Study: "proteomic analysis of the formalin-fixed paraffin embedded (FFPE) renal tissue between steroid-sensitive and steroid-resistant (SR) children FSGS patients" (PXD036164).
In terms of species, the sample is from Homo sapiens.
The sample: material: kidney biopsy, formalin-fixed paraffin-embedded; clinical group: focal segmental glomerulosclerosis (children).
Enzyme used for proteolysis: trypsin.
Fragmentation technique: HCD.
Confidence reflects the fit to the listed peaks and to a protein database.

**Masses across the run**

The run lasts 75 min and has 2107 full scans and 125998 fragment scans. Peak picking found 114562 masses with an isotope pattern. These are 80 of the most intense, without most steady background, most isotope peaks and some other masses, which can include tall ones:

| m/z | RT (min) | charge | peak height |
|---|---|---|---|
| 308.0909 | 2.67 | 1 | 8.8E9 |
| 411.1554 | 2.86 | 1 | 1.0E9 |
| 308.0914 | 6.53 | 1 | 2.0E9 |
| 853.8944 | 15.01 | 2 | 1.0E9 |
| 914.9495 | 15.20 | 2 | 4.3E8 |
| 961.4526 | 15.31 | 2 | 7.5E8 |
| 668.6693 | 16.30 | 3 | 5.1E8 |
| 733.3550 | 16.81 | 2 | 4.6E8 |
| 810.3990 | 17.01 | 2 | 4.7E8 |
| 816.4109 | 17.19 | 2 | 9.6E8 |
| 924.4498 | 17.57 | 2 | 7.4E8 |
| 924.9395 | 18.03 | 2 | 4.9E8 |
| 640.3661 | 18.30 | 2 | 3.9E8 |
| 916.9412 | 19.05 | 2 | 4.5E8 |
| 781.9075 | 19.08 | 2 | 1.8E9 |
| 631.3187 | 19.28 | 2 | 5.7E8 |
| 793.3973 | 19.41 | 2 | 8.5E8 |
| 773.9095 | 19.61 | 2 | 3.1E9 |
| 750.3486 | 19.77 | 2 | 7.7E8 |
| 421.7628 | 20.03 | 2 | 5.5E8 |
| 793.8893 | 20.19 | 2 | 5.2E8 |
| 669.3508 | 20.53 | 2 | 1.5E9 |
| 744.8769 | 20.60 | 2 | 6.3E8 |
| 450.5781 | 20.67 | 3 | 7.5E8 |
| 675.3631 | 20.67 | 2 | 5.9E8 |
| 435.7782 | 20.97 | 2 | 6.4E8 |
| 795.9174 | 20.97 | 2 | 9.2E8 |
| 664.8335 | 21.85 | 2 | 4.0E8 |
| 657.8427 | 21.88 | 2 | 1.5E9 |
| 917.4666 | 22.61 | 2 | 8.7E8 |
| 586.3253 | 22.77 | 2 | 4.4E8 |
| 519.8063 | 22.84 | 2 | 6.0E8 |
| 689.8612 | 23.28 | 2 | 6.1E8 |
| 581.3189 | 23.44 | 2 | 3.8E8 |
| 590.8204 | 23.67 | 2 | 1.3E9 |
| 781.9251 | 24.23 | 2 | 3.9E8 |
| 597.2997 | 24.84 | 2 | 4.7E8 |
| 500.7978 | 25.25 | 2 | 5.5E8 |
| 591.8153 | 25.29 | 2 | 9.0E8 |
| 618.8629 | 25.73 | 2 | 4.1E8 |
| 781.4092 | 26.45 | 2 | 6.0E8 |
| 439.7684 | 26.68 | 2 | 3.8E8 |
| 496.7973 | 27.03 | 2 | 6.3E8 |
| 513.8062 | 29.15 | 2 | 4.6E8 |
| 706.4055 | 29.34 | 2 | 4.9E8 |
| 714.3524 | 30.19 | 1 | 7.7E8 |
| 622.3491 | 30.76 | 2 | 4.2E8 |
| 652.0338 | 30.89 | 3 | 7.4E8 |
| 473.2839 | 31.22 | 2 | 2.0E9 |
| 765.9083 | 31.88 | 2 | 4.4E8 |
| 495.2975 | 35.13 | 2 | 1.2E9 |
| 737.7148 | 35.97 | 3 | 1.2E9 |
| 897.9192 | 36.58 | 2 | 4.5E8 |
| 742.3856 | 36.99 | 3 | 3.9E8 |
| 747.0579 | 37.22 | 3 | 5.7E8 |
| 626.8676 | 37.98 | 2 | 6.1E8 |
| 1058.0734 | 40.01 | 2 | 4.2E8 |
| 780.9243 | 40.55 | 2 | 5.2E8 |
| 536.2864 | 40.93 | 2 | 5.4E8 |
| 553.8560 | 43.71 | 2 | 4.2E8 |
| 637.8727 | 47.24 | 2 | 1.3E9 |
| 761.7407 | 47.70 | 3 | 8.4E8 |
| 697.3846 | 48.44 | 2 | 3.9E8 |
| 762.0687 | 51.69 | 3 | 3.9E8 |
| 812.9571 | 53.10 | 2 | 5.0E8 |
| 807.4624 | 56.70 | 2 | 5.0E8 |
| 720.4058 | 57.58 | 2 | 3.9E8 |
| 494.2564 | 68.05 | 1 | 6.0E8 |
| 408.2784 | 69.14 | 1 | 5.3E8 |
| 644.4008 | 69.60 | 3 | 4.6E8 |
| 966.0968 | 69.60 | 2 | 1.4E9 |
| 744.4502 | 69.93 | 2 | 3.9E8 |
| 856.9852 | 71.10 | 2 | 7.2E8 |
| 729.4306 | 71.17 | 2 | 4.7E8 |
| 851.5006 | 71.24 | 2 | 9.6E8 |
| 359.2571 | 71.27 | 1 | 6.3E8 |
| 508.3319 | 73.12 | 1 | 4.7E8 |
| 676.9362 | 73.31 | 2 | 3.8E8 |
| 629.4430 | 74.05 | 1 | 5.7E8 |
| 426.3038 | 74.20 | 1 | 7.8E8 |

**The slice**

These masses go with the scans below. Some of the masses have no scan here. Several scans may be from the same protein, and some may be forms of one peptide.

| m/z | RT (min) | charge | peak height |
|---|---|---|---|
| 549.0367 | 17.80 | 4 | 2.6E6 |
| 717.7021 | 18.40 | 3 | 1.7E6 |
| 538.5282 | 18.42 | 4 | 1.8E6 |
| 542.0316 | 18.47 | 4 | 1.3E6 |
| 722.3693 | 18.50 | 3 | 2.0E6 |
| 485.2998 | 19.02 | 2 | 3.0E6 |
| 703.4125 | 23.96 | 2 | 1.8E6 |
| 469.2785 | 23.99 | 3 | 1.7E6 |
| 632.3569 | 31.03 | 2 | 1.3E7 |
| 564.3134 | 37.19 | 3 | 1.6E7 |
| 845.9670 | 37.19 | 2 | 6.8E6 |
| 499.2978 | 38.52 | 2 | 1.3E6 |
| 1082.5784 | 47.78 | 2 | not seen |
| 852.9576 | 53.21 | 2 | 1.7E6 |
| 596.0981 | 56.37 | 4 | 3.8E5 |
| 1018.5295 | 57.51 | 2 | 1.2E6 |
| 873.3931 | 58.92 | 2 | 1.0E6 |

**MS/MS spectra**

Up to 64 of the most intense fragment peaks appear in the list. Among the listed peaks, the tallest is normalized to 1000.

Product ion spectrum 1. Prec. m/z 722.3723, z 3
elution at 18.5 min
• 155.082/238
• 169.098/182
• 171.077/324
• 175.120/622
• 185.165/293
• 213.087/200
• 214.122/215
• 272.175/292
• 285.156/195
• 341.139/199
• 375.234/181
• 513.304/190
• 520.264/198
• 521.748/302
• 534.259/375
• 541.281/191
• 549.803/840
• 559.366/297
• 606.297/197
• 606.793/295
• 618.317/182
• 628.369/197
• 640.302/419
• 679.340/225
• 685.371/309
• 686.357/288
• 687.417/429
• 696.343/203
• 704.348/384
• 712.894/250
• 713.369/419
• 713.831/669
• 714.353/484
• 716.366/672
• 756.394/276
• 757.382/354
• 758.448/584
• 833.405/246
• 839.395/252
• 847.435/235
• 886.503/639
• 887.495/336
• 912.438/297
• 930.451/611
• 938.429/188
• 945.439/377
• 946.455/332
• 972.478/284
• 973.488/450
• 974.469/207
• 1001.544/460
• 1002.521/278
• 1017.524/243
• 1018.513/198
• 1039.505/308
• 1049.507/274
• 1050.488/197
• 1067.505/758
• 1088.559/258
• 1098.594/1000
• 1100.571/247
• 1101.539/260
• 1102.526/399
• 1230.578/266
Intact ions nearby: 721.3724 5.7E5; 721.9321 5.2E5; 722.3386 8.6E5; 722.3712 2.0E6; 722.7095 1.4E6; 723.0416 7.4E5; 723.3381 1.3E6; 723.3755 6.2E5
Putative peptide: EAEK(me)LESEHPDQAQAILSR - 50%; EAE(me)KLESEHPDQAQAILSR - 20%; E(me)AEKLESEHPDQAQAILSR - 15%
Localization is not certain.
Interpreted peaks (first sequence):
• 155.082/238 ?
• 169.098/182 ?
• 171.077/324 ?
• 175.120/622 y1
• 185.165/293 ?
• 213.087/200 PD internal
• 214.122/215 ?
• 272.175/292 ?
• 285.156/195 ?
• 341.139/199 ?
• 375.234/181 y3
• 513.304/190 ?
• 520.264/198 ?
• 521.748/302 ?
• 534.259/375 b9++
• 541.281/191 y10-NH3++
• 549.803/840 y10++
• 559.366/297 y5
• 606.297/197 ?
• 606.793/295 ?
• 618.317/182 y11++
• 628.369/197 ?
• 640.302/419 b11++
• 679.340/225 ?
• 685.371/309 ?
• 686.357/288 ?
• 687.417/429 y6
• 696.343/203 b6-H2O
• 704.348/384 ?
• 712.894/250 ?
• 713.369/419 ?
• 713.831/669 ?
• 714.353/484 b6
• 716.366/672 prec-H2O+++
• 756.394/276 ?
• 757.382/354 ?
• 758.448/584 y7
• 833.405/246 ?
• 839.395/252 b15++
• 847.435/235 y15++
• 886.503/639 y8
• 887.495/336 ?
• 912.438/297 b8-H2O
• 930.451/611 b8
• 938.429/188 ?
• 945.439/377 ?
• 946.455/332 ?
• 972.478/284 ?
• 973.488/450 ?
• 974.469/207 ?
• 1001.544/460 y9
• 1002.521/278 ?
• 1017.524/243 ?
• 1018.513/198 y18++
• 1039.505/308 a9
• 1049.507/274 b9-H2O
• 1050.488/197 b9-NH3
• 1067.505/758 b9
• 1088.559/258 ?
• 1098.594/1000 y10
• 1100.571/247 ?
• 1101.539/260 ?
• 1102.526/399 ?
• 1230.578/266 ?

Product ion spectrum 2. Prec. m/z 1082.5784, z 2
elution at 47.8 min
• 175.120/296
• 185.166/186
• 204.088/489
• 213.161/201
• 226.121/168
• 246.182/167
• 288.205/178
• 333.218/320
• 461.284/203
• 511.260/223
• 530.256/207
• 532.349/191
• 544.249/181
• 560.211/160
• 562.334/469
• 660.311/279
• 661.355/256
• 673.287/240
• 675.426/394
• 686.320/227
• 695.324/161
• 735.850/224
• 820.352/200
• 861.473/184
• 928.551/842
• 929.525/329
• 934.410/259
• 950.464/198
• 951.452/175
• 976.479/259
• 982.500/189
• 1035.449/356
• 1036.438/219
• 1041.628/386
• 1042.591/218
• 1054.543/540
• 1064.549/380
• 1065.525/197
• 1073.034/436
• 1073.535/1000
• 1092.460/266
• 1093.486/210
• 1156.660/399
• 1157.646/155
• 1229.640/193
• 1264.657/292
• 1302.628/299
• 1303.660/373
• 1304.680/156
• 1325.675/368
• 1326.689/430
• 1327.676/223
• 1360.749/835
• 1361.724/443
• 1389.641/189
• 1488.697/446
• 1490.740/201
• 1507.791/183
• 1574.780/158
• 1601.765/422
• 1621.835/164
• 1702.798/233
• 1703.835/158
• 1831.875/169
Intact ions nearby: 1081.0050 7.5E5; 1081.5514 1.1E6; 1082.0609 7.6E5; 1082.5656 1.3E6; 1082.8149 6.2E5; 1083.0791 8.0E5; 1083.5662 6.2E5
Putative peptide: LVSQDNFGFDLPAVEAATK(me)K - 35%
Interpreted peaks:
• 175.120/296 ?
• 185.166/186 a2
• 204.088/489 ?
• 213.161/201 b2
• 226.121/168 ?
• 246.182/167 ?
• 288.205/178 ?
• 333.218/320 ?
• 461.284/203 ?
• 511.260/223 ?
• 530.256/207 ?
• 532.349/191 y5
• 544.249/181 ?
• 560.211/160 ?
• 562.334/469 ?
• 660.311/279 ?
• 661.355/256 ?
• 673.287/240 ?
• 675.426/394 ?
• 686.320/227 ?
• 695.324/161 ?
• 735.850/224 ?
• 820.352/200 ?
• 861.473/184 ?
• 928.551/842 y9
• 929.525/329 ?
• 934.410/259 ?
• 950.464/198 ?
• 951.452/175 ?
• 976.479/259 y18++
• 982.500/189 ?
• 1035.449/356 ?
• 1036.438/219 ?
• 1041.628/386 y10
• 1042.591/218 ?
• 1054.543/540 ?
• 1064.549/380 ?
• 1065.525/197 ?
• 1073.034/436 ?
• 1073.535/1000 ?
• 1092.460/266 ?
• 1093.486/210 ?
• 1156.660/399 y11
• 1157.646/155 ?
• 1229.640/193 ?
• 1264.657/292 ?
• 1302.628/299 ?
• 1303.660/373 ?
• 1304.680/156 ?
• 1325.675/368 ?
• 1326.689/430 ?
• 1327.676/223 ?
• 1360.749/835 y13
• 1361.724/443 ?
• 1389.641/189 ?
• 1488.697/446 ?
• 1490.740/201 ?
• 1507.791/183 y14
• 1574.780/158 ?
• 1601.765/422 ?
• 1621.835/164 y15
• 1702.798/233 ?
• 1703.835/158 b16
• 1831.875/169 ?

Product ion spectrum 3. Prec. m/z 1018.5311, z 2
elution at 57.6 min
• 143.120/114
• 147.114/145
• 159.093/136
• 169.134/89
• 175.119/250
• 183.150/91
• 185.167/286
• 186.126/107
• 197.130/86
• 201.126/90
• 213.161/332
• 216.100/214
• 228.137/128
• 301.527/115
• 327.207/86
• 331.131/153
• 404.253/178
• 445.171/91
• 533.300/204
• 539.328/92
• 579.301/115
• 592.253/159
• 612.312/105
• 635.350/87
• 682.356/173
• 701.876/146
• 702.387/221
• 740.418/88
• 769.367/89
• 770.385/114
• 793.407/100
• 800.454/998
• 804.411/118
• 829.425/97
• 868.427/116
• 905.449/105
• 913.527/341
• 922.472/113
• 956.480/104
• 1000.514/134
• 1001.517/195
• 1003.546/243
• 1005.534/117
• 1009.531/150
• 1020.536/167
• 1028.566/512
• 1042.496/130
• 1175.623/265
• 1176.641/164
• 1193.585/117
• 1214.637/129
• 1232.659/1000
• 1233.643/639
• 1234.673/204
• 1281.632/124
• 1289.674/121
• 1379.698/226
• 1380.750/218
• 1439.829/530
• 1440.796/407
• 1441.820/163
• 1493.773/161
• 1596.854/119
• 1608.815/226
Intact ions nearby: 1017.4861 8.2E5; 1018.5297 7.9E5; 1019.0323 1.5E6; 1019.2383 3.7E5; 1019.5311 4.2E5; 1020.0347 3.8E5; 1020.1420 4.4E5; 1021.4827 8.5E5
Putative peptide: LVSQDNFGFDLPAVEAATK(me) - 50%; LVSQDNFGFDLPAVE(me)AATK - 10%
Localization is not certain.
Interpreted peaks (first sequence):
• 143.120/114 y1-H2O
• 147.114/145 ?
• 159.093/136 ?
• 169.134/89 ?
• 175.119/250 ?
• 183.150/91 ?
• 185.167/286 a2
• 186.126/107 ?
• 197.130/86 ?
• 201.126/90 ?
• 213.161/332 b2
• 216.100/214 ?
• 228.137/128 ?
• 301.527/115 ?
• 327.207/86 ?
• 331.131/153 ?
• 404.253/178 y4
• 445.171/91 SQDN internal
• 533.300/204 y5
• 539.328/92 ?
• 579.301/115 ?
• 592.253/159 ?
• 612.312/105 ?
• 635.350/87 ?
• 682.356/173 ?
• 701.876/146 ?
• 702.387/221 ?
• 740.418/88 ?
• 769.367/89 ?
• 770.385/114 ?
• 793.407/100 ?
• 800.454/998 y8
• 804.411/118 ?
• 829.425/97 ?
• 868.427/116 ?
• 905.449/105 ?
• 913.527/341 ?
• 922.472/113 ?
• 956.480/104 ?
• 1000.514/134 ?
• 1001.517/195 ?
• 1003.546/243 ?
• 1005.534/117 ?
• 1009.531/150 prec-H2O++
• 1020.536/167 ?
• 1028.566/512 y10
• 1042.496/130 ?
• 1175.623/265 y11
• 1176.641/164 ?
• 1193.585/117 ?
• 1214.637/129 y12-H2O
• 1232.659/1000 y12
• 1233.643/639 ?
• 1234.673/204 ?
• 1281.632/124 ?
• 1289.674/121 ?
• 1379.698/226 ?
• 1380.750/218 ?
• 1439.829/530 ?
• 1440.796/407 ?
• 1441.820/163 ?
• 1493.773/161 y14
• 1596.854/119 ?
• 1608.815/226 y15

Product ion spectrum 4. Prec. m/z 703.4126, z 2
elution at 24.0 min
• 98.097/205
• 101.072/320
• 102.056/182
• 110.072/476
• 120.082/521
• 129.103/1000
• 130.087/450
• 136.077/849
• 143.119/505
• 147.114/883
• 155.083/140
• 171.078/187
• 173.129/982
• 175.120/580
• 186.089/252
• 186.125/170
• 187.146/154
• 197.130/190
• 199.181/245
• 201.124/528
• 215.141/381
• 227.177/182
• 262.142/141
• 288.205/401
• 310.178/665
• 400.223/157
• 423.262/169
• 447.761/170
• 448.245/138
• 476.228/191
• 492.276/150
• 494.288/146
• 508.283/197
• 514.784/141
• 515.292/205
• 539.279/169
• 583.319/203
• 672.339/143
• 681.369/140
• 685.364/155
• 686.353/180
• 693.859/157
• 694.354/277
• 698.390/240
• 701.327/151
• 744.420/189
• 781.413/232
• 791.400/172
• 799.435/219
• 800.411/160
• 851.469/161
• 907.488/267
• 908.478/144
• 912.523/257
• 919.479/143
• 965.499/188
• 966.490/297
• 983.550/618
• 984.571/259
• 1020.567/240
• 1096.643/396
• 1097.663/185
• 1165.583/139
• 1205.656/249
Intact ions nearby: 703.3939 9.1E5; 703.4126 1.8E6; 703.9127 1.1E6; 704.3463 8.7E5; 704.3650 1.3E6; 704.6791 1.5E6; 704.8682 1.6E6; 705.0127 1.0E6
Putative peptide: K(me)QALQDTLALYK - 85%
Interpreted peaks:
• 98.097/205 ?
• 101.072/320 Q immonium
• 102.056/182 ?
• 110.072/476 ?
• 120.082/521 ?
• 129.103/1000 y1-H2O
• 130.087/450 y1-NH3
• 136.077/849 Y immonium
• 143.119/505 ?
• 147.114/883 y1
• 155.083/140 ?
• 171.078/187 ?
• 173.129/982 ?
• 175.120/580 ?
• 186.089/252 ?
• 186.125/170 ?
• 187.146/154 ?
• 197.130/190 ?
• 199.181/245 ?
• 201.124/528 ?
• 215.141/381 ?
• 227.177/182 ?
• 262.142/141 ?
• 288.205/401 ?
• 310.178/665 y2
• 400.223/157 b7++
• 423.262/169 y3
• 447.761/170 b8-H2O++
• 448.245/138 b8-NH3++
• 476.228/191 ?
• 492.276/150 b9++
• 494.288/146 ?
• 508.283/197 ?
• 514.784/141 ?
• 515.292/205 ?
• 539.279/169 ?
• 583.319/203 ?
• 672.339/143 ?
• 681.369/140 b6-NH3
• 685.364/155 ?
• 686.353/180 ?
• 693.859/157 ?
• 694.354/277 ?
• 698.390/240 b6
• 701.327/151 ?
• 744.420/189 ?
• 781.413/232 b7-H2O
• 791.400/172 ?
• 799.435/219 b7
• 800.411/160 ?
• 851.469/161 ?
• 907.488/267 ?
• 908.478/144 ?
• 912.523/257 b8
• 919.479/143 ?
• 965.499/188 ?
• 966.490/297 ?
• 983.550/618 b9
• 984.571/259 ?
• 1020.567/240 ?
• 1096.643/396 b10
• 1097.663/185 ?
• 1165.583/139 ?
• 1205.656/249 ?

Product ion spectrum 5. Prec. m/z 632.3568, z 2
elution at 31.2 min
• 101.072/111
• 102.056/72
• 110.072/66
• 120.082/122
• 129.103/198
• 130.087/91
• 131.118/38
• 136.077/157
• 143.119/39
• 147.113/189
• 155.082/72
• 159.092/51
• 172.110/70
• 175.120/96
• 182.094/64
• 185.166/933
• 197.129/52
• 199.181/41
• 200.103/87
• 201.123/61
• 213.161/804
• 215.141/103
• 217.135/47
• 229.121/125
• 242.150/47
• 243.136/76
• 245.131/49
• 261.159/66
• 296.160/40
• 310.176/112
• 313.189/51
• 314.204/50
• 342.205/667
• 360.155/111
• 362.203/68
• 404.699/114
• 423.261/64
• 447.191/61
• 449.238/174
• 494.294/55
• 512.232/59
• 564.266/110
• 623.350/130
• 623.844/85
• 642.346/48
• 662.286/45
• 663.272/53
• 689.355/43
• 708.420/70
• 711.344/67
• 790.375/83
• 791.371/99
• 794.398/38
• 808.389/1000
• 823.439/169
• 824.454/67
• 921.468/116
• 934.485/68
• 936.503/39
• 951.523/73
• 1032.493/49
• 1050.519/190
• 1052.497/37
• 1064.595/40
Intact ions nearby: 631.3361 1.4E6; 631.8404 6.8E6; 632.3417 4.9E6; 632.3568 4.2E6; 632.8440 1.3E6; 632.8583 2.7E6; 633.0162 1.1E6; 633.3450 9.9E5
Compared with scan 4, the neutral mass is about 142.11 Da lighter. The peaks in common include that scan's y1, y2 and y3.
Putative peptide: QALQDTLALYK - 99%
Interpreted peaks:
• 101.072/111 a1
• 102.056/72 ?
• 110.072/66 ?
• 120.082/122 ?
• 129.103/198 y1-H2O
• 130.087/91 y1-NH3
• 131.118/38 ?
• 136.077/157 Y immonium
• 143.119/39 ?
• 147.113/189 y1
• 155.082/72 ?
• 159.092/51 ?
• 172.110/70 a2
• 175.120/96 ?
• 182.094/64 b2-H2O
• 185.166/933 ?
• 197.129/52 ?
• 199.181/41 ?
• 200.103/87 b2
• 201.123/61 ?
• 213.161/804 ?
• 215.141/103 ?
• 217.135/47 ?
• 229.121/125 ?
• 242.150/47 ?
• 243.136/76 ?
• 245.131/49 ?
• 261.159/66 ?
• 296.160/40 b3-NH3
• 310.176/112 y2
• 313.189/51 b3
• 314.204/50 ?
• 342.205/667 ?
• 360.155/111 ?
• 362.203/68 ?
• 404.699/114 ?
• 423.261/64 y3
• 447.191/61 ?
• 449.238/174 ?
• 494.294/55 y4
• 512.232/59 ?
• 564.266/110 ?
• 623.350/130 prec-H2O++
• 623.844/85 prec-NH3++
• 642.346/48 ?
• 662.286/45 ?
• 663.272/53 ?
• 689.355/43 ?
• 708.420/70 y6
• 711.344/67 ?
• 790.375/83 ?
• 791.371/99 ?
• 794.398/38 ?
• 808.389/1000 ?
• 823.439/169 b8-H2O
• 824.454/67 ?
• 921.468/116 ?
• 934.485/68 y8-NH3
• 936.503/39 b9-H2O
• 951.523/73 y8
• 1032.493/49 ?
• 1050.519/190 ?
• 1052.497/37 ?
• 1064.595/40 y9

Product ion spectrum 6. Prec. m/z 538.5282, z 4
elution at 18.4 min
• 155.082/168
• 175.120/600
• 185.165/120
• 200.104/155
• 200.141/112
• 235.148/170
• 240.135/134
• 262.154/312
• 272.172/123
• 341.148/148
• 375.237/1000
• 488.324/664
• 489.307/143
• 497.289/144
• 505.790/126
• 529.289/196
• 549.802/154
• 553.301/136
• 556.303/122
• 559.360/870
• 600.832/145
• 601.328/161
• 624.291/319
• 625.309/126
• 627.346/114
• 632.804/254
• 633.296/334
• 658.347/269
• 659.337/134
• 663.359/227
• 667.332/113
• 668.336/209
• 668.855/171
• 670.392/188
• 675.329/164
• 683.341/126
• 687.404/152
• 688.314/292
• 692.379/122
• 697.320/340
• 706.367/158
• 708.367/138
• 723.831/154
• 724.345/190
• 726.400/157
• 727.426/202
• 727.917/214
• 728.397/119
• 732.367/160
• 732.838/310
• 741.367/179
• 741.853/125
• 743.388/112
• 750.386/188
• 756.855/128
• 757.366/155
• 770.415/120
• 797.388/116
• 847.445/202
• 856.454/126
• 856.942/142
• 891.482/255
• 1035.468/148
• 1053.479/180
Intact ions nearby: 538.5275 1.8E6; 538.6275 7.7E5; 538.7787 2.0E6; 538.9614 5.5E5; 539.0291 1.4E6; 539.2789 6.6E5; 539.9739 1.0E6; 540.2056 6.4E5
Putative peptide: EAEKLESEHPDQAQAILSR - 99%
Interpreted peaks:
• 155.082/168 ?
• 175.120/600 y1
• 185.165/120 ?
• 200.104/155 QA internal
• 200.141/112 ?
• 235.148/170 ?
• 240.135/134 ?
• 262.154/312 y2
• 272.172/123 ?
• 341.148/148 PDQ internal
• 375.237/1000 y3
• 488.324/664 y4
• 489.307/143 ?
• 497.289/144 ?
• 505.790/126 ?
• 529.289/196 ?
• 549.802/154 y10++
• 553.301/136 b5-H2O
• 556.303/122 ?
• 559.360/870 y5
• 600.832/145 ?
• 601.328/161 ?
• 624.291/319 b11-H2O++
• 625.309/126 ?
• 627.346/114 ?
• 632.804/254 ?
• 633.296/334 b11++
• 658.347/269 ?
• 659.337/134 ?
• 663.359/227 ?
• 667.332/113 ?
• 668.336/209 ?
• 668.855/171 ?
• 670.392/188 y6-NH3
• 675.329/164 ?
• 683.341/126 ?
• 687.404/152 ?
• 688.314/292 b12-H2O++
• 692.379/122 ?
• 697.320/340 b12++
• 706.367/158 ?
• 708.367/138 ?
• 723.831/154 b13-H2O++
• 724.345/190 ?
• 726.400/157 ?
• 727.426/202 ?
• 727.917/214 ?
• 728.397/119 ?
• 732.367/160 ?
• 732.838/310 b13++
• 741.367/179 ?
• 741.853/125 ?
• 743.388/112 ?
• 750.386/188 ?
• 756.855/128 ?
• 757.366/155 ?
• 770.415/120 ?
• 797.388/116 ?
• 847.445/202 y15++
• 856.454/126 ?
• 856.942/142 ?
• 891.482/255 ?
• 1035.468/148 b9-H2O
• 1053.479/180 b9

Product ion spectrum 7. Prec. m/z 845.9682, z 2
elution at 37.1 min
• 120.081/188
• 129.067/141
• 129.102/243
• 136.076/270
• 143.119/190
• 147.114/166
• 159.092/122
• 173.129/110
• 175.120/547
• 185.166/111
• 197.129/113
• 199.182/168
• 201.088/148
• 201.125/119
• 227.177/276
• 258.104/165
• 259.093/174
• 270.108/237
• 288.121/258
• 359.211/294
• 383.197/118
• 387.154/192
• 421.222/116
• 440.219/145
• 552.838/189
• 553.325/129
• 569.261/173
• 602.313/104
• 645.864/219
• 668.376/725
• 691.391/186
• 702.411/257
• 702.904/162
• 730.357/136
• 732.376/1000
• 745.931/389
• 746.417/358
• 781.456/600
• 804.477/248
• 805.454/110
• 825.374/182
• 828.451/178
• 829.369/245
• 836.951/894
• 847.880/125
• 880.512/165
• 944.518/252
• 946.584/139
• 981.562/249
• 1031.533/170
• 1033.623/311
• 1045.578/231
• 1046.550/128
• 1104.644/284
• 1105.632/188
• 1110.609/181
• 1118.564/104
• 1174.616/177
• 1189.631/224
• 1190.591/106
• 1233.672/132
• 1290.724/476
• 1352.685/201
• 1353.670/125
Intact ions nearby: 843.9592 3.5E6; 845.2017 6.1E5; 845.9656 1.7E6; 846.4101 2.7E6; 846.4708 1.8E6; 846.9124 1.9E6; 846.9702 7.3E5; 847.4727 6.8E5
Putative peptide: EASLGEASK(me)LQQFLR - 90%
Interpreted peaks:
• 120.081/188 F immonium
• 129.067/141 ?
• 129.102/243 ?
• 136.076/270 ?
• 143.119/190 ?
• 147.114/166 ?
• 159.092/122 ?
• 173.129/110 ?
• 175.120/547 y1
• 185.166/111 ?
• 197.129/113 ?
• 199.182/168 ?
• 201.088/148 b2
• 201.125/119 ?
• 227.177/276 ?
• 258.104/165 ?
• 259.093/174 ?
• 270.108/237 b3-H2O
• 288.121/258 b3
• 359.211/294 ?
• 383.197/118 b4-H2O
• 387.154/192 ?
• 421.222/116 ?
• 440.219/145 b5-H2O
• 552.838/189 y9++
• 553.325/129 ?
• 569.261/173 b6-H2O
• 602.313/104 ?
• 645.864/219 y11++
• 668.376/725 ?
• 691.391/186 y5
• 702.411/257 y12++
• 702.904/162 ?
• 730.357/136 ?
• 732.376/1000 ?
• 745.931/389 y13++
• 746.417/358 ?
• 781.456/600 y14++
• 804.477/248 y6
• 805.454/110 ?
• 825.374/182 ?
• 828.451/178 ?
• 829.369/245 ?
• 836.951/894 prec-H2O++
• 847.880/125 ?
• 880.512/165 ?
• 944.518/252 ?
• 946.584/139 y7
• 981.562/249 ?
• 1031.533/170 ?
• 1033.623/311 y8
• 1045.578/231 ?
• 1046.550/128 ?
• 1104.644/284 y9
• 1105.632/188 ?
• 1110.609/181 ?
• 1118.564/104 ?
• 1174.616/177 ?
• 1189.631/224 ?
• 1190.591/106 ?
• 1233.672/132 ?
• 1290.724/476 y11
• 1352.685/201 ?
• 1353.670/125 ?

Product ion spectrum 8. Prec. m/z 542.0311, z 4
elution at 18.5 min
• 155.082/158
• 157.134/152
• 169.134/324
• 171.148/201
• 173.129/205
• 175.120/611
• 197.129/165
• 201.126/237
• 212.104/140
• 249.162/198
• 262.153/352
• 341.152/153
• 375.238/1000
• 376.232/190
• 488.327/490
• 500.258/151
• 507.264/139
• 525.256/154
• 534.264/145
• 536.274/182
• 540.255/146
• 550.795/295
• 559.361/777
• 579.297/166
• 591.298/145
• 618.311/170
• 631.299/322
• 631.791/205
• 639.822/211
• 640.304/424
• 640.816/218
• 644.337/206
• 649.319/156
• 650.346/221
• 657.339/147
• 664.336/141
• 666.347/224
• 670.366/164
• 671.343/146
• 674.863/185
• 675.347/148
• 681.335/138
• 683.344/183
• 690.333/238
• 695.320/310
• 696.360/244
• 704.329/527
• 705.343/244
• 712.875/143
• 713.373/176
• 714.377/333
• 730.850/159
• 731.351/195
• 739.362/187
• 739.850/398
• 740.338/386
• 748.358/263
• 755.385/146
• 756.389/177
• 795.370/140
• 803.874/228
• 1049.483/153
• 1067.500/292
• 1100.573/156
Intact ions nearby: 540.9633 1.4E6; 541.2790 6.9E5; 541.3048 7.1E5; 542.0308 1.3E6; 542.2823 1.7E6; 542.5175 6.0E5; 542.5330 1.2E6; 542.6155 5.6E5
Putative peptide: EAEK(me)LESEHPDQAQAILSR - 40%; E(me)AEKLESEHPDQAQAILSR - 15%; EAE(me)KLESEHPDQAQAILSR - 15%; EAEKLE(me)SEHPDQAQAILSR - 15%
Localization is not certain.
Interpreted peaks (first sequence):
• 155.082/158 ?
• 157.134/152 ?
• 169.134/324 ?
• 171.148/201 ?
• 173.129/205 LS-CO internal
• 175.120/611 y1
• 197.129/165 ?
• 201.126/237 LS internal
• 212.104/140 ?
• 249.162/198 ?
• 262.153/352 y2
• 341.152/153 ?
• 375.238/1000 y3
• 376.232/190 ?
• 488.327/490 y4
• 500.258/151 ?
• 507.264/139 ?
• 525.256/154 b9-H2O++
• 534.264/145 b9++
• 536.274/182 ?
• 540.255/146 ?
• 550.795/295 ?
• 559.361/777 y5
• 579.297/166 ?
• 591.298/145 ?
• 618.311/170 ?
• 631.299/322 b11-H2O++
• 631.791/205 b11-NH3++
• 639.822/211 ?
• 640.304/424 b11++
• 640.816/218 ?
• 644.337/206 ?
• 649.319/156 ?
• 650.346/221 ?
• 657.339/147 ?
• 664.336/141 b18+++
• 666.347/224 ?
• 670.366/164 ?
• 671.343/146 ?
• 674.863/185 ?
• 675.347/148 ?
• 681.335/138 ?
• 683.344/183 ?
• 690.333/238 ?
• 695.320/310 b12-H2O++
• 696.360/244 b6-H2O
• 704.329/527 b12++
• 705.343/244 ?
• 712.875/143 ?
• 713.373/176 ?
• 714.377/333 b6
• 730.850/159 b13-H2O++
• 731.351/195 b13-H2O++ iso1
• 739.362/187 ?
• 739.850/398 b13++
• 740.338/386 ?
• 748.358/263 ?
• 755.385/146 ?
• 756.389/177 ?
• 795.370/140 b14-NH3++
• 803.874/228 b14++
• 1049.483/153 b9-H2O
• 1067.500/292 b9
• 1100.573/156 ?

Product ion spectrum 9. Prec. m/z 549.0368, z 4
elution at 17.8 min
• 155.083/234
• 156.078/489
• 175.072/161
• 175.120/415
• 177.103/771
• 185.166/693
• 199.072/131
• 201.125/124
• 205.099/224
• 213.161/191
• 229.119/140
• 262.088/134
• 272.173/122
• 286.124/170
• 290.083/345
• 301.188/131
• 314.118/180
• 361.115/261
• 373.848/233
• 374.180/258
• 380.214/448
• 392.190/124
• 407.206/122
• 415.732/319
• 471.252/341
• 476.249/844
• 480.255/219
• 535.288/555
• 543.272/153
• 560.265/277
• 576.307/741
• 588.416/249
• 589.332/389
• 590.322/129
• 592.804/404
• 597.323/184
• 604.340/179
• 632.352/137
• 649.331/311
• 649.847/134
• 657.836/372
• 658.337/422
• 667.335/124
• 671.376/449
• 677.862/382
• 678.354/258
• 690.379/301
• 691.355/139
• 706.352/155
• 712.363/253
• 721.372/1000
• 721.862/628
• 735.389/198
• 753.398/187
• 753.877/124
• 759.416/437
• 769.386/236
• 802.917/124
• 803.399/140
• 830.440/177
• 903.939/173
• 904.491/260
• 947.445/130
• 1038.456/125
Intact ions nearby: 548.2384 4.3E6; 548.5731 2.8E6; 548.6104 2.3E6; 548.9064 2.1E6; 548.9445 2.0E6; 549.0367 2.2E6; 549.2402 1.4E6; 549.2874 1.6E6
Putative peptide: IVSSSDVGHDEYSTQSLVK(me)K - 30%
Interpreted peaks:
• 155.083/234 ?
• 156.078/489 ?
• 175.072/161 ?
• 175.120/415 ?
• 177.103/771 ?
• 185.166/693 a2
• 199.072/131 ?
• 201.125/124 ?
• 205.099/224 ?
• 213.161/191 b2
• 229.119/140 ?
• 262.088/134 ?
• 272.173/122 ?
• 286.124/170 ?
• 290.083/345 ?
• 301.188/131 ?
• 314.118/180 ?
• 361.115/261 ?
• 373.848/233 ?
• 374.180/258 ?
• 380.214/448 ?
• 392.190/124 ?
• 407.206/122 ?
• 415.732/319 ?
• 471.252/341 ?
• 476.249/844 ?
• 480.255/219 ?
• 535.288/555 ?
• 543.272/153 ?
• 560.265/277 ?
• 576.307/741 ?
• 588.416/249 y5
• 589.332/389 ?
• 590.322/129 y10-NH3++
• 592.804/404 ?
• 597.323/184 ?
• 604.340/179 ?
• 632.352/137 ?
• 649.331/311 ?
• 649.847/134 ?
• 657.836/372 ?
• 658.337/422 ?
• 667.335/124 ?
• 671.376/449 ?
• 677.862/382 ?
• 678.354/258 ?
• 690.379/301 ?
• 691.355/139 ?
• 706.352/155 ?
• 712.363/253 ?
• 721.372/1000 ?
• 721.862/628 ?
• 735.389/198 ?
• 753.398/187 y13++
• 753.877/124 ?
• 759.416/437 ?
• 769.386/236 ?
• 802.917/124 y14++
• 803.399/140 ?
• 830.440/177 ?
• 903.939/173 y16++
• 904.491/260 ?
• 947.445/130 y17++
• 1038.456/125 ?

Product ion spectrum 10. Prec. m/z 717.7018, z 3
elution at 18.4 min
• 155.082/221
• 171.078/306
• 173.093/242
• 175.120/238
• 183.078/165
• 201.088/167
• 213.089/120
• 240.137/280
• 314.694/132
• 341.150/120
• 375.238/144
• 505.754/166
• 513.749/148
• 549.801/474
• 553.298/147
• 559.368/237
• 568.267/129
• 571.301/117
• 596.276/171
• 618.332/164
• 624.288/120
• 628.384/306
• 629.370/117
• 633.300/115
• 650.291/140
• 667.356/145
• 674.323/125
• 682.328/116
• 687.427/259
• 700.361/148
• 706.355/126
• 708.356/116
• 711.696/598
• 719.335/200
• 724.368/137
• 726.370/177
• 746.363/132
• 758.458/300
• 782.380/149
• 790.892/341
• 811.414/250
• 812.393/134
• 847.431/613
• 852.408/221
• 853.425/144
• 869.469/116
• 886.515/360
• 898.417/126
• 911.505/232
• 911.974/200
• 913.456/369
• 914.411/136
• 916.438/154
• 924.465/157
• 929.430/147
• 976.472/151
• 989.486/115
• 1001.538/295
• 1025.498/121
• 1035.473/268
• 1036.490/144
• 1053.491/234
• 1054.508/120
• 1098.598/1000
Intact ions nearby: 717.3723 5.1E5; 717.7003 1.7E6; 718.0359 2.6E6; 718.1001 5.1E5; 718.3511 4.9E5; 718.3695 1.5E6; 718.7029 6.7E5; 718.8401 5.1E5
Same neutral mass as scan 6, in a different charge state and at about the same time. Recurring here: scan 6's b9, y1, y3, y10++ and y15++.
Putative peptide: EAEKLESEHPDQAQAILSR - 99%
Interpreted peaks:
• 155.082/221 ?
• 171.078/306 ?
• 173.093/242 a2
• 175.120/238 y1
• 183.078/165 b2-H2O
• 201.088/167 b2
• 213.089/120 PD internal
• 240.137/280 ?
• 314.694/132 ?
• 341.150/120 PDQ internal
• 375.238/144 y3
• 505.754/166 ?
• 513.749/148 ?
• 549.801/474 y10++
• 553.298/147 b5-H2O
• 559.368/237 ?
• 568.267/129 ?
• 571.301/117 ?
• 596.276/171 ?
• 618.332/164 y11++
• 624.288/120 b11-H2O++
• 628.384/306 ?
• 629.370/117 ?
• 633.300/115 ?
• 650.291/140 ?
• 667.356/145 ?
• 674.323/125 ?
• 682.328/116 ?
• 687.427/259 y6
• 700.361/148 b6
• 706.355/126 ?
• 708.356/116 ?
• 711.696/598 prec-H2O+++
• 719.335/200 ?
• 724.368/137 ?
• 726.370/177 y13++
• 746.363/132 ?
• 758.458/300 y7
• 782.380/149 y14-NH3++
• 790.892/341 y14++
• 811.414/250 ?
• 812.393/134 ?
• 847.431/613 y15++
• 852.408/221 ?
• 853.425/144 ?
• 869.469/116 ?
• 886.515/360 y8
• 898.417/126 b8-H2O
• 911.505/232 ?
• 911.974/200 ?
• 913.456/369 ?
• 914.411/136 ?
• 916.438/154 b8
• 924.465/157 ?
• 929.430/147 ?
• 976.472/151 ?
• 989.486/115 ?
• 1001.538/295 y9
• 1025.498/121 a9
• 1035.473/268 b9-H2O
• 1036.490/144 ?
• 1053.491/234 b9
• 1054.508/120 ?
• 1098.598/1000 y10

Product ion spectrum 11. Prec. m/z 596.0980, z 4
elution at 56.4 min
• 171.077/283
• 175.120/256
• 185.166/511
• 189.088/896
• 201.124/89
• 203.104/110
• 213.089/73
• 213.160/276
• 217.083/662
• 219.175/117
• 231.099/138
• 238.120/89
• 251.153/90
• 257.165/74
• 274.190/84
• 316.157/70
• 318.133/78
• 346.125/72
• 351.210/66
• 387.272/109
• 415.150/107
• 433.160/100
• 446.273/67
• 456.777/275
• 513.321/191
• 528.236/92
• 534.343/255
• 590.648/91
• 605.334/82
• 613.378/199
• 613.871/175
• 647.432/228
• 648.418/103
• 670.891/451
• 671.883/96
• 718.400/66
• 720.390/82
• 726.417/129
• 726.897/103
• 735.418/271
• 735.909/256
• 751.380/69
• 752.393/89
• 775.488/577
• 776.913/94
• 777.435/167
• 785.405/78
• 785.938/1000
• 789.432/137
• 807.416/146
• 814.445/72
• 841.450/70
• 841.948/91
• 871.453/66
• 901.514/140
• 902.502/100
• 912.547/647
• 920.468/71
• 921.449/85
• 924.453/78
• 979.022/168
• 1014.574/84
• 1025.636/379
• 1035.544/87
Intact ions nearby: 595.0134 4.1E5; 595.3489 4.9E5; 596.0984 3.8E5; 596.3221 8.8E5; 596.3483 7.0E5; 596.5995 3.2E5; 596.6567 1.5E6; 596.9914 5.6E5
Putative peptide: not identified

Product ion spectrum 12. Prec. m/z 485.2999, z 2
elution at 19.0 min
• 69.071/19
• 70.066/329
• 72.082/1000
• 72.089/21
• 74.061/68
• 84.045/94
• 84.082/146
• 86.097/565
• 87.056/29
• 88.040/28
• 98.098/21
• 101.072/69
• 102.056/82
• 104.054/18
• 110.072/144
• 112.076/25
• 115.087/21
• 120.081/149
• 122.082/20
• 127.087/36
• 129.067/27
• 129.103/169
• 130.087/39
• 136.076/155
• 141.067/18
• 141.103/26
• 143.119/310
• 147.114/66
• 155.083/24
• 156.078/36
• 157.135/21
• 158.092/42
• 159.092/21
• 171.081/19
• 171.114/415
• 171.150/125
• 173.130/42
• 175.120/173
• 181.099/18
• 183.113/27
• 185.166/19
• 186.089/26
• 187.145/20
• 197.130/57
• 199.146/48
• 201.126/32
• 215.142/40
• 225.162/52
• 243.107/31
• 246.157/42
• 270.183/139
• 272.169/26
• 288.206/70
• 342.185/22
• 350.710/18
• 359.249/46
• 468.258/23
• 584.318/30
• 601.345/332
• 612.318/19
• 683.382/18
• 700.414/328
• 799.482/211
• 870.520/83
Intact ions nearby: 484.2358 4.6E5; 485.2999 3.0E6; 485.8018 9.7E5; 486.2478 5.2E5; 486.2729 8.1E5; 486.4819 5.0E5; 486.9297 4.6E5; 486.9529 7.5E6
Putative peptide: VAVVNQIAR - 99%
Interpreted peaks:
• 69.071/19 ?
• 70.066/329 ?
• 72.082/1000 V immonium
• 72.089/21 ?
• 74.061/68 ?
• 84.045/94 Q-NH3 immonium
• 84.082/146 ?
• 86.097/565 L/I immonium
• 87.056/29 N immonium
• 88.040/28 ?
• 98.098/21 ?
• 101.072/69 Q immonium
• 102.056/82 ?
• 104.054/18 ?
• 110.072/144 ?
• 112.076/25 ?
• 115.087/21 ?
• 120.081/149 ?
• 122.082/20 ?
• 127.087/36 ?
• 129.067/27 ?
• 129.103/169 ?
• 130.087/39 ?
• 136.076/155 ?
• 141.067/18 ?
• 141.103/26 ?
• 143.119/310 a2
• 147.114/66 ?
• 155.083/24 ?
• 156.078/36 ?
• 157.135/21 ?
• 158.092/42 y1-NH3
• 159.092/21 ?
• 171.081/19 ?
• 171.114/415 b2
• 171.150/125 VV-CO internal
• 173.130/42 ?
• 175.120/173 y1
• 181.099/18 ?
• 183.113/27 ?
• 185.166/19 ?
• 186.089/26 ?
• 187.145/20 ?
• 197.130/57 ?
• 199.146/48 VV internal
• 201.126/32 ?
• 215.142/40 ?
• 225.162/52 ?
• 243.107/31 ?
• 246.157/42 y2
• 270.183/139 b3
• 272.169/26 ?
• 288.206/70 ?
• 342.185/22 ?
• 350.710/18 y6++
• 359.249/46 ?
• 468.258/23 ?
• 584.318/30 y5-NH3
• 601.345/332 y5
• 612.318/19 ?
• 683.382/18 y6-NH3
• 700.414/328 y6
• 799.482/211 y7
• 870.520/83 y8

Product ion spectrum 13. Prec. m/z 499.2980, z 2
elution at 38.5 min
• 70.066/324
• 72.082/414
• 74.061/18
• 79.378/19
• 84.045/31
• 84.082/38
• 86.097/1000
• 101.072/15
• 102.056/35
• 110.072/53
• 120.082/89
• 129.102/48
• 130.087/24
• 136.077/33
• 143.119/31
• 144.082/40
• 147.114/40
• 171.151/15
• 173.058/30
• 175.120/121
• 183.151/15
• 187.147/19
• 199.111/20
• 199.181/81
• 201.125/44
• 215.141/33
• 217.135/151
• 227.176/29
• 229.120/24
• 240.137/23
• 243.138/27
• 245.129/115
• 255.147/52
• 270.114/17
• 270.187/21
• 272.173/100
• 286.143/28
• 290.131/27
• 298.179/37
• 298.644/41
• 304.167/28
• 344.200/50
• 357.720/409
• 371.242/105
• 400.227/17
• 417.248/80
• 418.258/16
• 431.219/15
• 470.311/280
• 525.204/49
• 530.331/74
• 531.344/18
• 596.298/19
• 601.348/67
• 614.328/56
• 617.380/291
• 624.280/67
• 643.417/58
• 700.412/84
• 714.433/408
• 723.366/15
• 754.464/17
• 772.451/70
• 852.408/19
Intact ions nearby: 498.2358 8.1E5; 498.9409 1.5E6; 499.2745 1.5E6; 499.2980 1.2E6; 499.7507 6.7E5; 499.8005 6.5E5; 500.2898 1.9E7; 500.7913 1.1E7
Putative peptide: not identified

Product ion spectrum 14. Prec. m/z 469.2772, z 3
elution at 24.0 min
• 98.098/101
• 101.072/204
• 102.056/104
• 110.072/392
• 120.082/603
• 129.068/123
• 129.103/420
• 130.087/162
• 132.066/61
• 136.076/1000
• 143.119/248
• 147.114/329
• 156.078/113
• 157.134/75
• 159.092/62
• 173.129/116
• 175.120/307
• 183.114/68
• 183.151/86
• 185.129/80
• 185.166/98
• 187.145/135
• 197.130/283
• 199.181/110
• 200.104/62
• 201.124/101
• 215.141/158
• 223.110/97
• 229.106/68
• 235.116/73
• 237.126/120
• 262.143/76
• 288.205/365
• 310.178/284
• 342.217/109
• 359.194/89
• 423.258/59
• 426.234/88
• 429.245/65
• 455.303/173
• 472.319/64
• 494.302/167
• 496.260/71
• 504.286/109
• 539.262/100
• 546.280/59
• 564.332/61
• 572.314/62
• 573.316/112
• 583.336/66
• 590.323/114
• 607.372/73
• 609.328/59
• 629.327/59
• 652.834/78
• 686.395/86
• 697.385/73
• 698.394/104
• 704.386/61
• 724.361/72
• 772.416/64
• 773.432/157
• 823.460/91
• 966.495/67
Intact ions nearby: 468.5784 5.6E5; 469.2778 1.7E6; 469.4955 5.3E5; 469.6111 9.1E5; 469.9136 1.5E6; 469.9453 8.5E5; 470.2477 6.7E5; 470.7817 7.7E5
The same neutral mass as scan 4, at another charge and at about the same time. The peaks in common include scan 4's b6, y1, y2 and y3.
Putative peptide: K(me)QALQDTLALYK - 90%
Interpreted peaks:
• 98.098/101 ?
• 101.072/204 Q immonium
• 102.056/104 ?
• 110.072/392 ?
• 120.082/603 ?
• 129.068/123 ?
• 129.103/420 y1-H2O
• 130.087/162 y1-NH3
• 132.066/61 ?
• 136.076/1000 Y immonium
• 143.119/248 ?
• 147.114/329 y1
• 156.078/113 ?
• 157.134/75 ?
• 159.092/62 ?
• 173.129/116 ?
• 175.120/307 ?
• 183.114/68 ?
• 183.151/86 ?
• 185.129/80 ?
• 185.166/98 ?
• 187.145/135 ?
• 197.130/283 ?
• 199.181/110 ?
• 200.104/62 ?
• 201.124/101 ?
• 215.141/158 ?
• 223.110/97 ?
• 229.106/68 ?
• 235.116/73 ?
• 237.126/120 ?
• 262.143/76 ?
• 288.205/365 ?
• 310.178/284 y2
• 342.217/109 b3
• 359.194/89 ?
• 423.258/59 y3
• 426.234/88 ?
• 429.245/65 ?
• 455.303/173 b4
• 472.319/64 ?
• 494.302/167 y4
• 496.260/71 ?
• 504.286/109 ?
• 539.262/100 ?
• 546.280/59 ?
• 564.332/61 ?
• 572.314/62 ?
• 573.316/112 ?
• 583.336/66 ?
• 590.323/114 ?
• 607.372/73 y5
• 609.328/59 ?
• 629.327/59 ?
• 652.834/78 ?
• 686.395/86 ?
• 697.385/73 ?
• 698.394/104 b6
• 704.386/61 ?
• 724.361/72 ?
• 772.416/64 ?
• 773.432/157 ?
• 823.460/91 y7
• 966.495/67 ?

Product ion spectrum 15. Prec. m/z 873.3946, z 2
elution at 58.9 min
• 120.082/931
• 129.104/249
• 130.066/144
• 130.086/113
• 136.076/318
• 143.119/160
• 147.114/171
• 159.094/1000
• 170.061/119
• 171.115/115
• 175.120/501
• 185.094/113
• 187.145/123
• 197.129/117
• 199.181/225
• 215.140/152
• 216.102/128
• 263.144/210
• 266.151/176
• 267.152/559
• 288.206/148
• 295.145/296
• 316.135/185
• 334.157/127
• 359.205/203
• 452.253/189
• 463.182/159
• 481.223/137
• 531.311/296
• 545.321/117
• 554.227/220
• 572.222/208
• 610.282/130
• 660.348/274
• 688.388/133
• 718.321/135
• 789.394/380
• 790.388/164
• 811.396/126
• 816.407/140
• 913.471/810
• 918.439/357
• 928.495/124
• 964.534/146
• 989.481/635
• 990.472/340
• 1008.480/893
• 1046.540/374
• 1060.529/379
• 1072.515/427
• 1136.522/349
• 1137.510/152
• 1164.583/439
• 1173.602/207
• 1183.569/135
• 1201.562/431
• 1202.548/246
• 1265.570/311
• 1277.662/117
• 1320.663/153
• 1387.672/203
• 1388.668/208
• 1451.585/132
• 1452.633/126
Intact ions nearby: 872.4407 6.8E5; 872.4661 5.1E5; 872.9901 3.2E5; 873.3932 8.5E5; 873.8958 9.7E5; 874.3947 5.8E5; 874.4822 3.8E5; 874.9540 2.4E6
Putative peptide: FFWEM(ox)AEEEGWIR - 99%
Interpreted peaks:
• 120.082/931 F immonium
• 129.104/249 ?
• 130.066/144 ?
• 130.086/113 ?
• 136.076/318 ?
• 143.119/160 ?
• 147.114/171 ?
• 159.094/1000 W immonium
• 170.061/119 ?
• 171.115/115 ?
• 175.120/501 y1
• 185.094/113 ?
• 187.145/123 ?
• 197.129/117 ?
• 199.181/225 ?
• 215.140/152 ?
• 216.102/128 ?
• 263.144/210 ?
• 266.151/176 ?
• 267.152/559 a2
• 288.206/148 y2
• 295.145/296 b2
• 316.135/185 ?
• 334.157/127 ?
• 359.205/203 ?
• 452.253/189 ?
• 463.182/159 ?
• 481.223/137 b3
• 531.311/296 y4
• 545.321/117 ?
• 554.227/220 ?
• 572.222/208 ?
• 610.282/130 b4
• 660.348/274 y5
• 688.388/133 ?
• 718.321/135 ?
• 789.394/380 y6
• 790.388/164 ?
• 811.396/126 ?
• 816.407/140 ?
• 913.471/810 ?
• 918.439/357 y7
• 928.495/124 ?
• 964.534/146 ?
• 989.481/635 y8
• 990.472/340 ?
• 1008.480/893 ?
• 1046.540/374 ?
• 1060.529/379 ?
• 1072.515/427 y9-CH4SO
• 1136.522/349 y9
• 1137.510/152 ?
• 1164.583/439 ?
• 1173.602/207 ?
• 1183.569/135 ?
• 1201.562/431 y10-CH4SO
• 1202.548/246 ?
• 1265.570/311 y10
• 1277.662/117 ?
• 1320.663/153 ?
• 1387.672/203 ?
• 1388.668/208 ?
• 1451.585/132 ?
• 1452.633/126 ?

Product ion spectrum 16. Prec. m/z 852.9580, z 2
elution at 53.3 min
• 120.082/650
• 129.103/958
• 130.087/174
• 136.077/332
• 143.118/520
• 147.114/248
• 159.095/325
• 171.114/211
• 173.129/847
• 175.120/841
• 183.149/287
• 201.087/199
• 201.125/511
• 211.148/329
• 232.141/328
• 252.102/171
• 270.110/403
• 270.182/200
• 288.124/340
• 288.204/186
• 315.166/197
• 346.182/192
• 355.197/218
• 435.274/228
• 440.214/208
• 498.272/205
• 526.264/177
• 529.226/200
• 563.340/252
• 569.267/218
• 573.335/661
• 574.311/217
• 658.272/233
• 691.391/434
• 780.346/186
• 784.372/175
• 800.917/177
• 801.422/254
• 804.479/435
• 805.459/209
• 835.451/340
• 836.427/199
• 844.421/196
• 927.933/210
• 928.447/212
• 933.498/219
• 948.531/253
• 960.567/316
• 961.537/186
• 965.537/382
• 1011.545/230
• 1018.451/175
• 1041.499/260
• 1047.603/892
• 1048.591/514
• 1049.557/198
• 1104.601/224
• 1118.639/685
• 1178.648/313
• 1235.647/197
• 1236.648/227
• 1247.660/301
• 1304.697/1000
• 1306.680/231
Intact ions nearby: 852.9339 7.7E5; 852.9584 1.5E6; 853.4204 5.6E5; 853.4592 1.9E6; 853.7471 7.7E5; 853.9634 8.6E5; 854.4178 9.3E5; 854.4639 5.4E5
Compared with scan 7, the neutral mass is about 13.98 Da heavier. Recurring here: scan 7's b2, b3, y1, y5 and y6. Shifted by that mass: that scan's y7 to 960.567, y8 to 1047.603, y9 to 1118.639, y11 to 1304.697.
Putative peptide: EASLGEASK(fo)LQQFLR - 90%
Interpreted peaks:
• 120.082/650 F immonium
• 129.103/958 ?
• 130.087/174 ?
• 136.077/332 ?
• 143.118/520 ?
• 147.114/248 ?
• 159.095/325 ?
• 171.114/211 ?
• 173.129/847 ?
• 175.120/841 y1
• 183.149/287 ?
• 201.087/199 b2
• 201.125/511 ?
• 211.148/329 ?
• 232.141/328 ?
• 252.102/171 ?
• 270.110/403 b3-H2O
• 270.182/200 ?
• 288.124/340 b3
• 288.204/186 y2
• 315.166/197 ASK(fo) internal
• 346.182/192 ?
• 355.197/218 ?
• 435.274/228 y3
• 440.214/208 b5-H2O
• 498.272/205 ?
• 526.264/177 ?
• 529.226/200 ?
• 563.340/252 y4
• 569.267/218 b6-H2O
• 573.335/661 ?
• 574.311/217 ?
• 658.272/233 ?
• 691.391/434 y5
• 780.346/186 ?
• 784.372/175 ?
• 800.917/177 ?
• 801.422/254 ?
• 804.479/435 y6
• 805.459/209 ?
• 835.451/340 ?
• 836.427/199 ?
• 844.421/196 ?
• 927.933/210 ?
• 928.447/212 ?
• 933.498/219 ?
• 948.531/253 ?
• 960.567/316 y7
• 961.537/186 ?
• 965.537/382 ?
• 1011.545/230 ?
• 1018.451/175 ?
• 1041.499/260 ?
• 1047.603/892 y8
• 1048.591/514 ?
• 1049.557/198 ?
• 1104.601/224 ?
• 1118.639/685 y9
• 1178.648/313 ?
• 1235.647/197 ?
• 1236.648/227 ?
• 1247.660/301 ?
• 1304.697/1000 y11
• 1306.680/231 ?

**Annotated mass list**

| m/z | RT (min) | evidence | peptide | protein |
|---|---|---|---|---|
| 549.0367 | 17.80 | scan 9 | IVSSSDVGHDEYSTQSLVK(me)K (only a guess) | SPTBN1, if the peptide is right |
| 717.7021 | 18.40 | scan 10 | EAEKLESEHPDQAQAILSR | SPTBN1 |
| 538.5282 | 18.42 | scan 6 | EAEKLESEHPDQAQAILSR | SPTBN1 |
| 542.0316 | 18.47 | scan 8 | EAEK(me)LESEHPDQAQAILSR (site uncertain) | SPTBN1 |
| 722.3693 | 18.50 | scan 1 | EAEK(me)LESEHPDQAQAILSR (site uncertain) | SPTBN1 |
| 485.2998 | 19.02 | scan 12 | VAVVNQIAR | SPTBN1 |
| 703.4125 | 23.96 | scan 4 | K(me)QALQDTLALYK | SPTBN1 |
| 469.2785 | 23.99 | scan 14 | K(me)QALQDTLALYK | SPTBN1 |
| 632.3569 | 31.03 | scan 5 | QALQDTLALYK | SPTBN1 |
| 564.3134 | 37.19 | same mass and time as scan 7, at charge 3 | EASLGEASK(me)LQQFLR | SPTBN1 |
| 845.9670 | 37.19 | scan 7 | EASLGEASK(me)LQQFLR | SPTBN1 |
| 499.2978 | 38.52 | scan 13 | unassigned | - |
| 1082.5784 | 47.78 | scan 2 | LVSQDNFGFDLPAVEAATK(me)K (only a guess) | SPTBN1, if the peptide is right |
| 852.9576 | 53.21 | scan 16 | EASLGEASK(fo)LQQFLR | SPTBN1 |
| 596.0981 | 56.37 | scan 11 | unassigned | - |
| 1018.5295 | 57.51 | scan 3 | LVSQDNFGFDLPAVEAATK(me) (uncertain) | SPTBN1, if the peptide is right |
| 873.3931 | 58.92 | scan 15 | FFWEM(ox)AEEEGWIR | SPTBN1 |

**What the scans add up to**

- Scans 1, 4, 5, 6, 7, 8, 10, 12, 14, 15 and 16: 6 peptides of Spectrin beta chain, non-erythrocytic 1 (SPTBN1, Q01082). These scans cover residues 643-655, 842-853, 905-913, 1018-1036 and 1055-1069 of its 2364 residues. Scans 2, 3 and 9 may belong here too.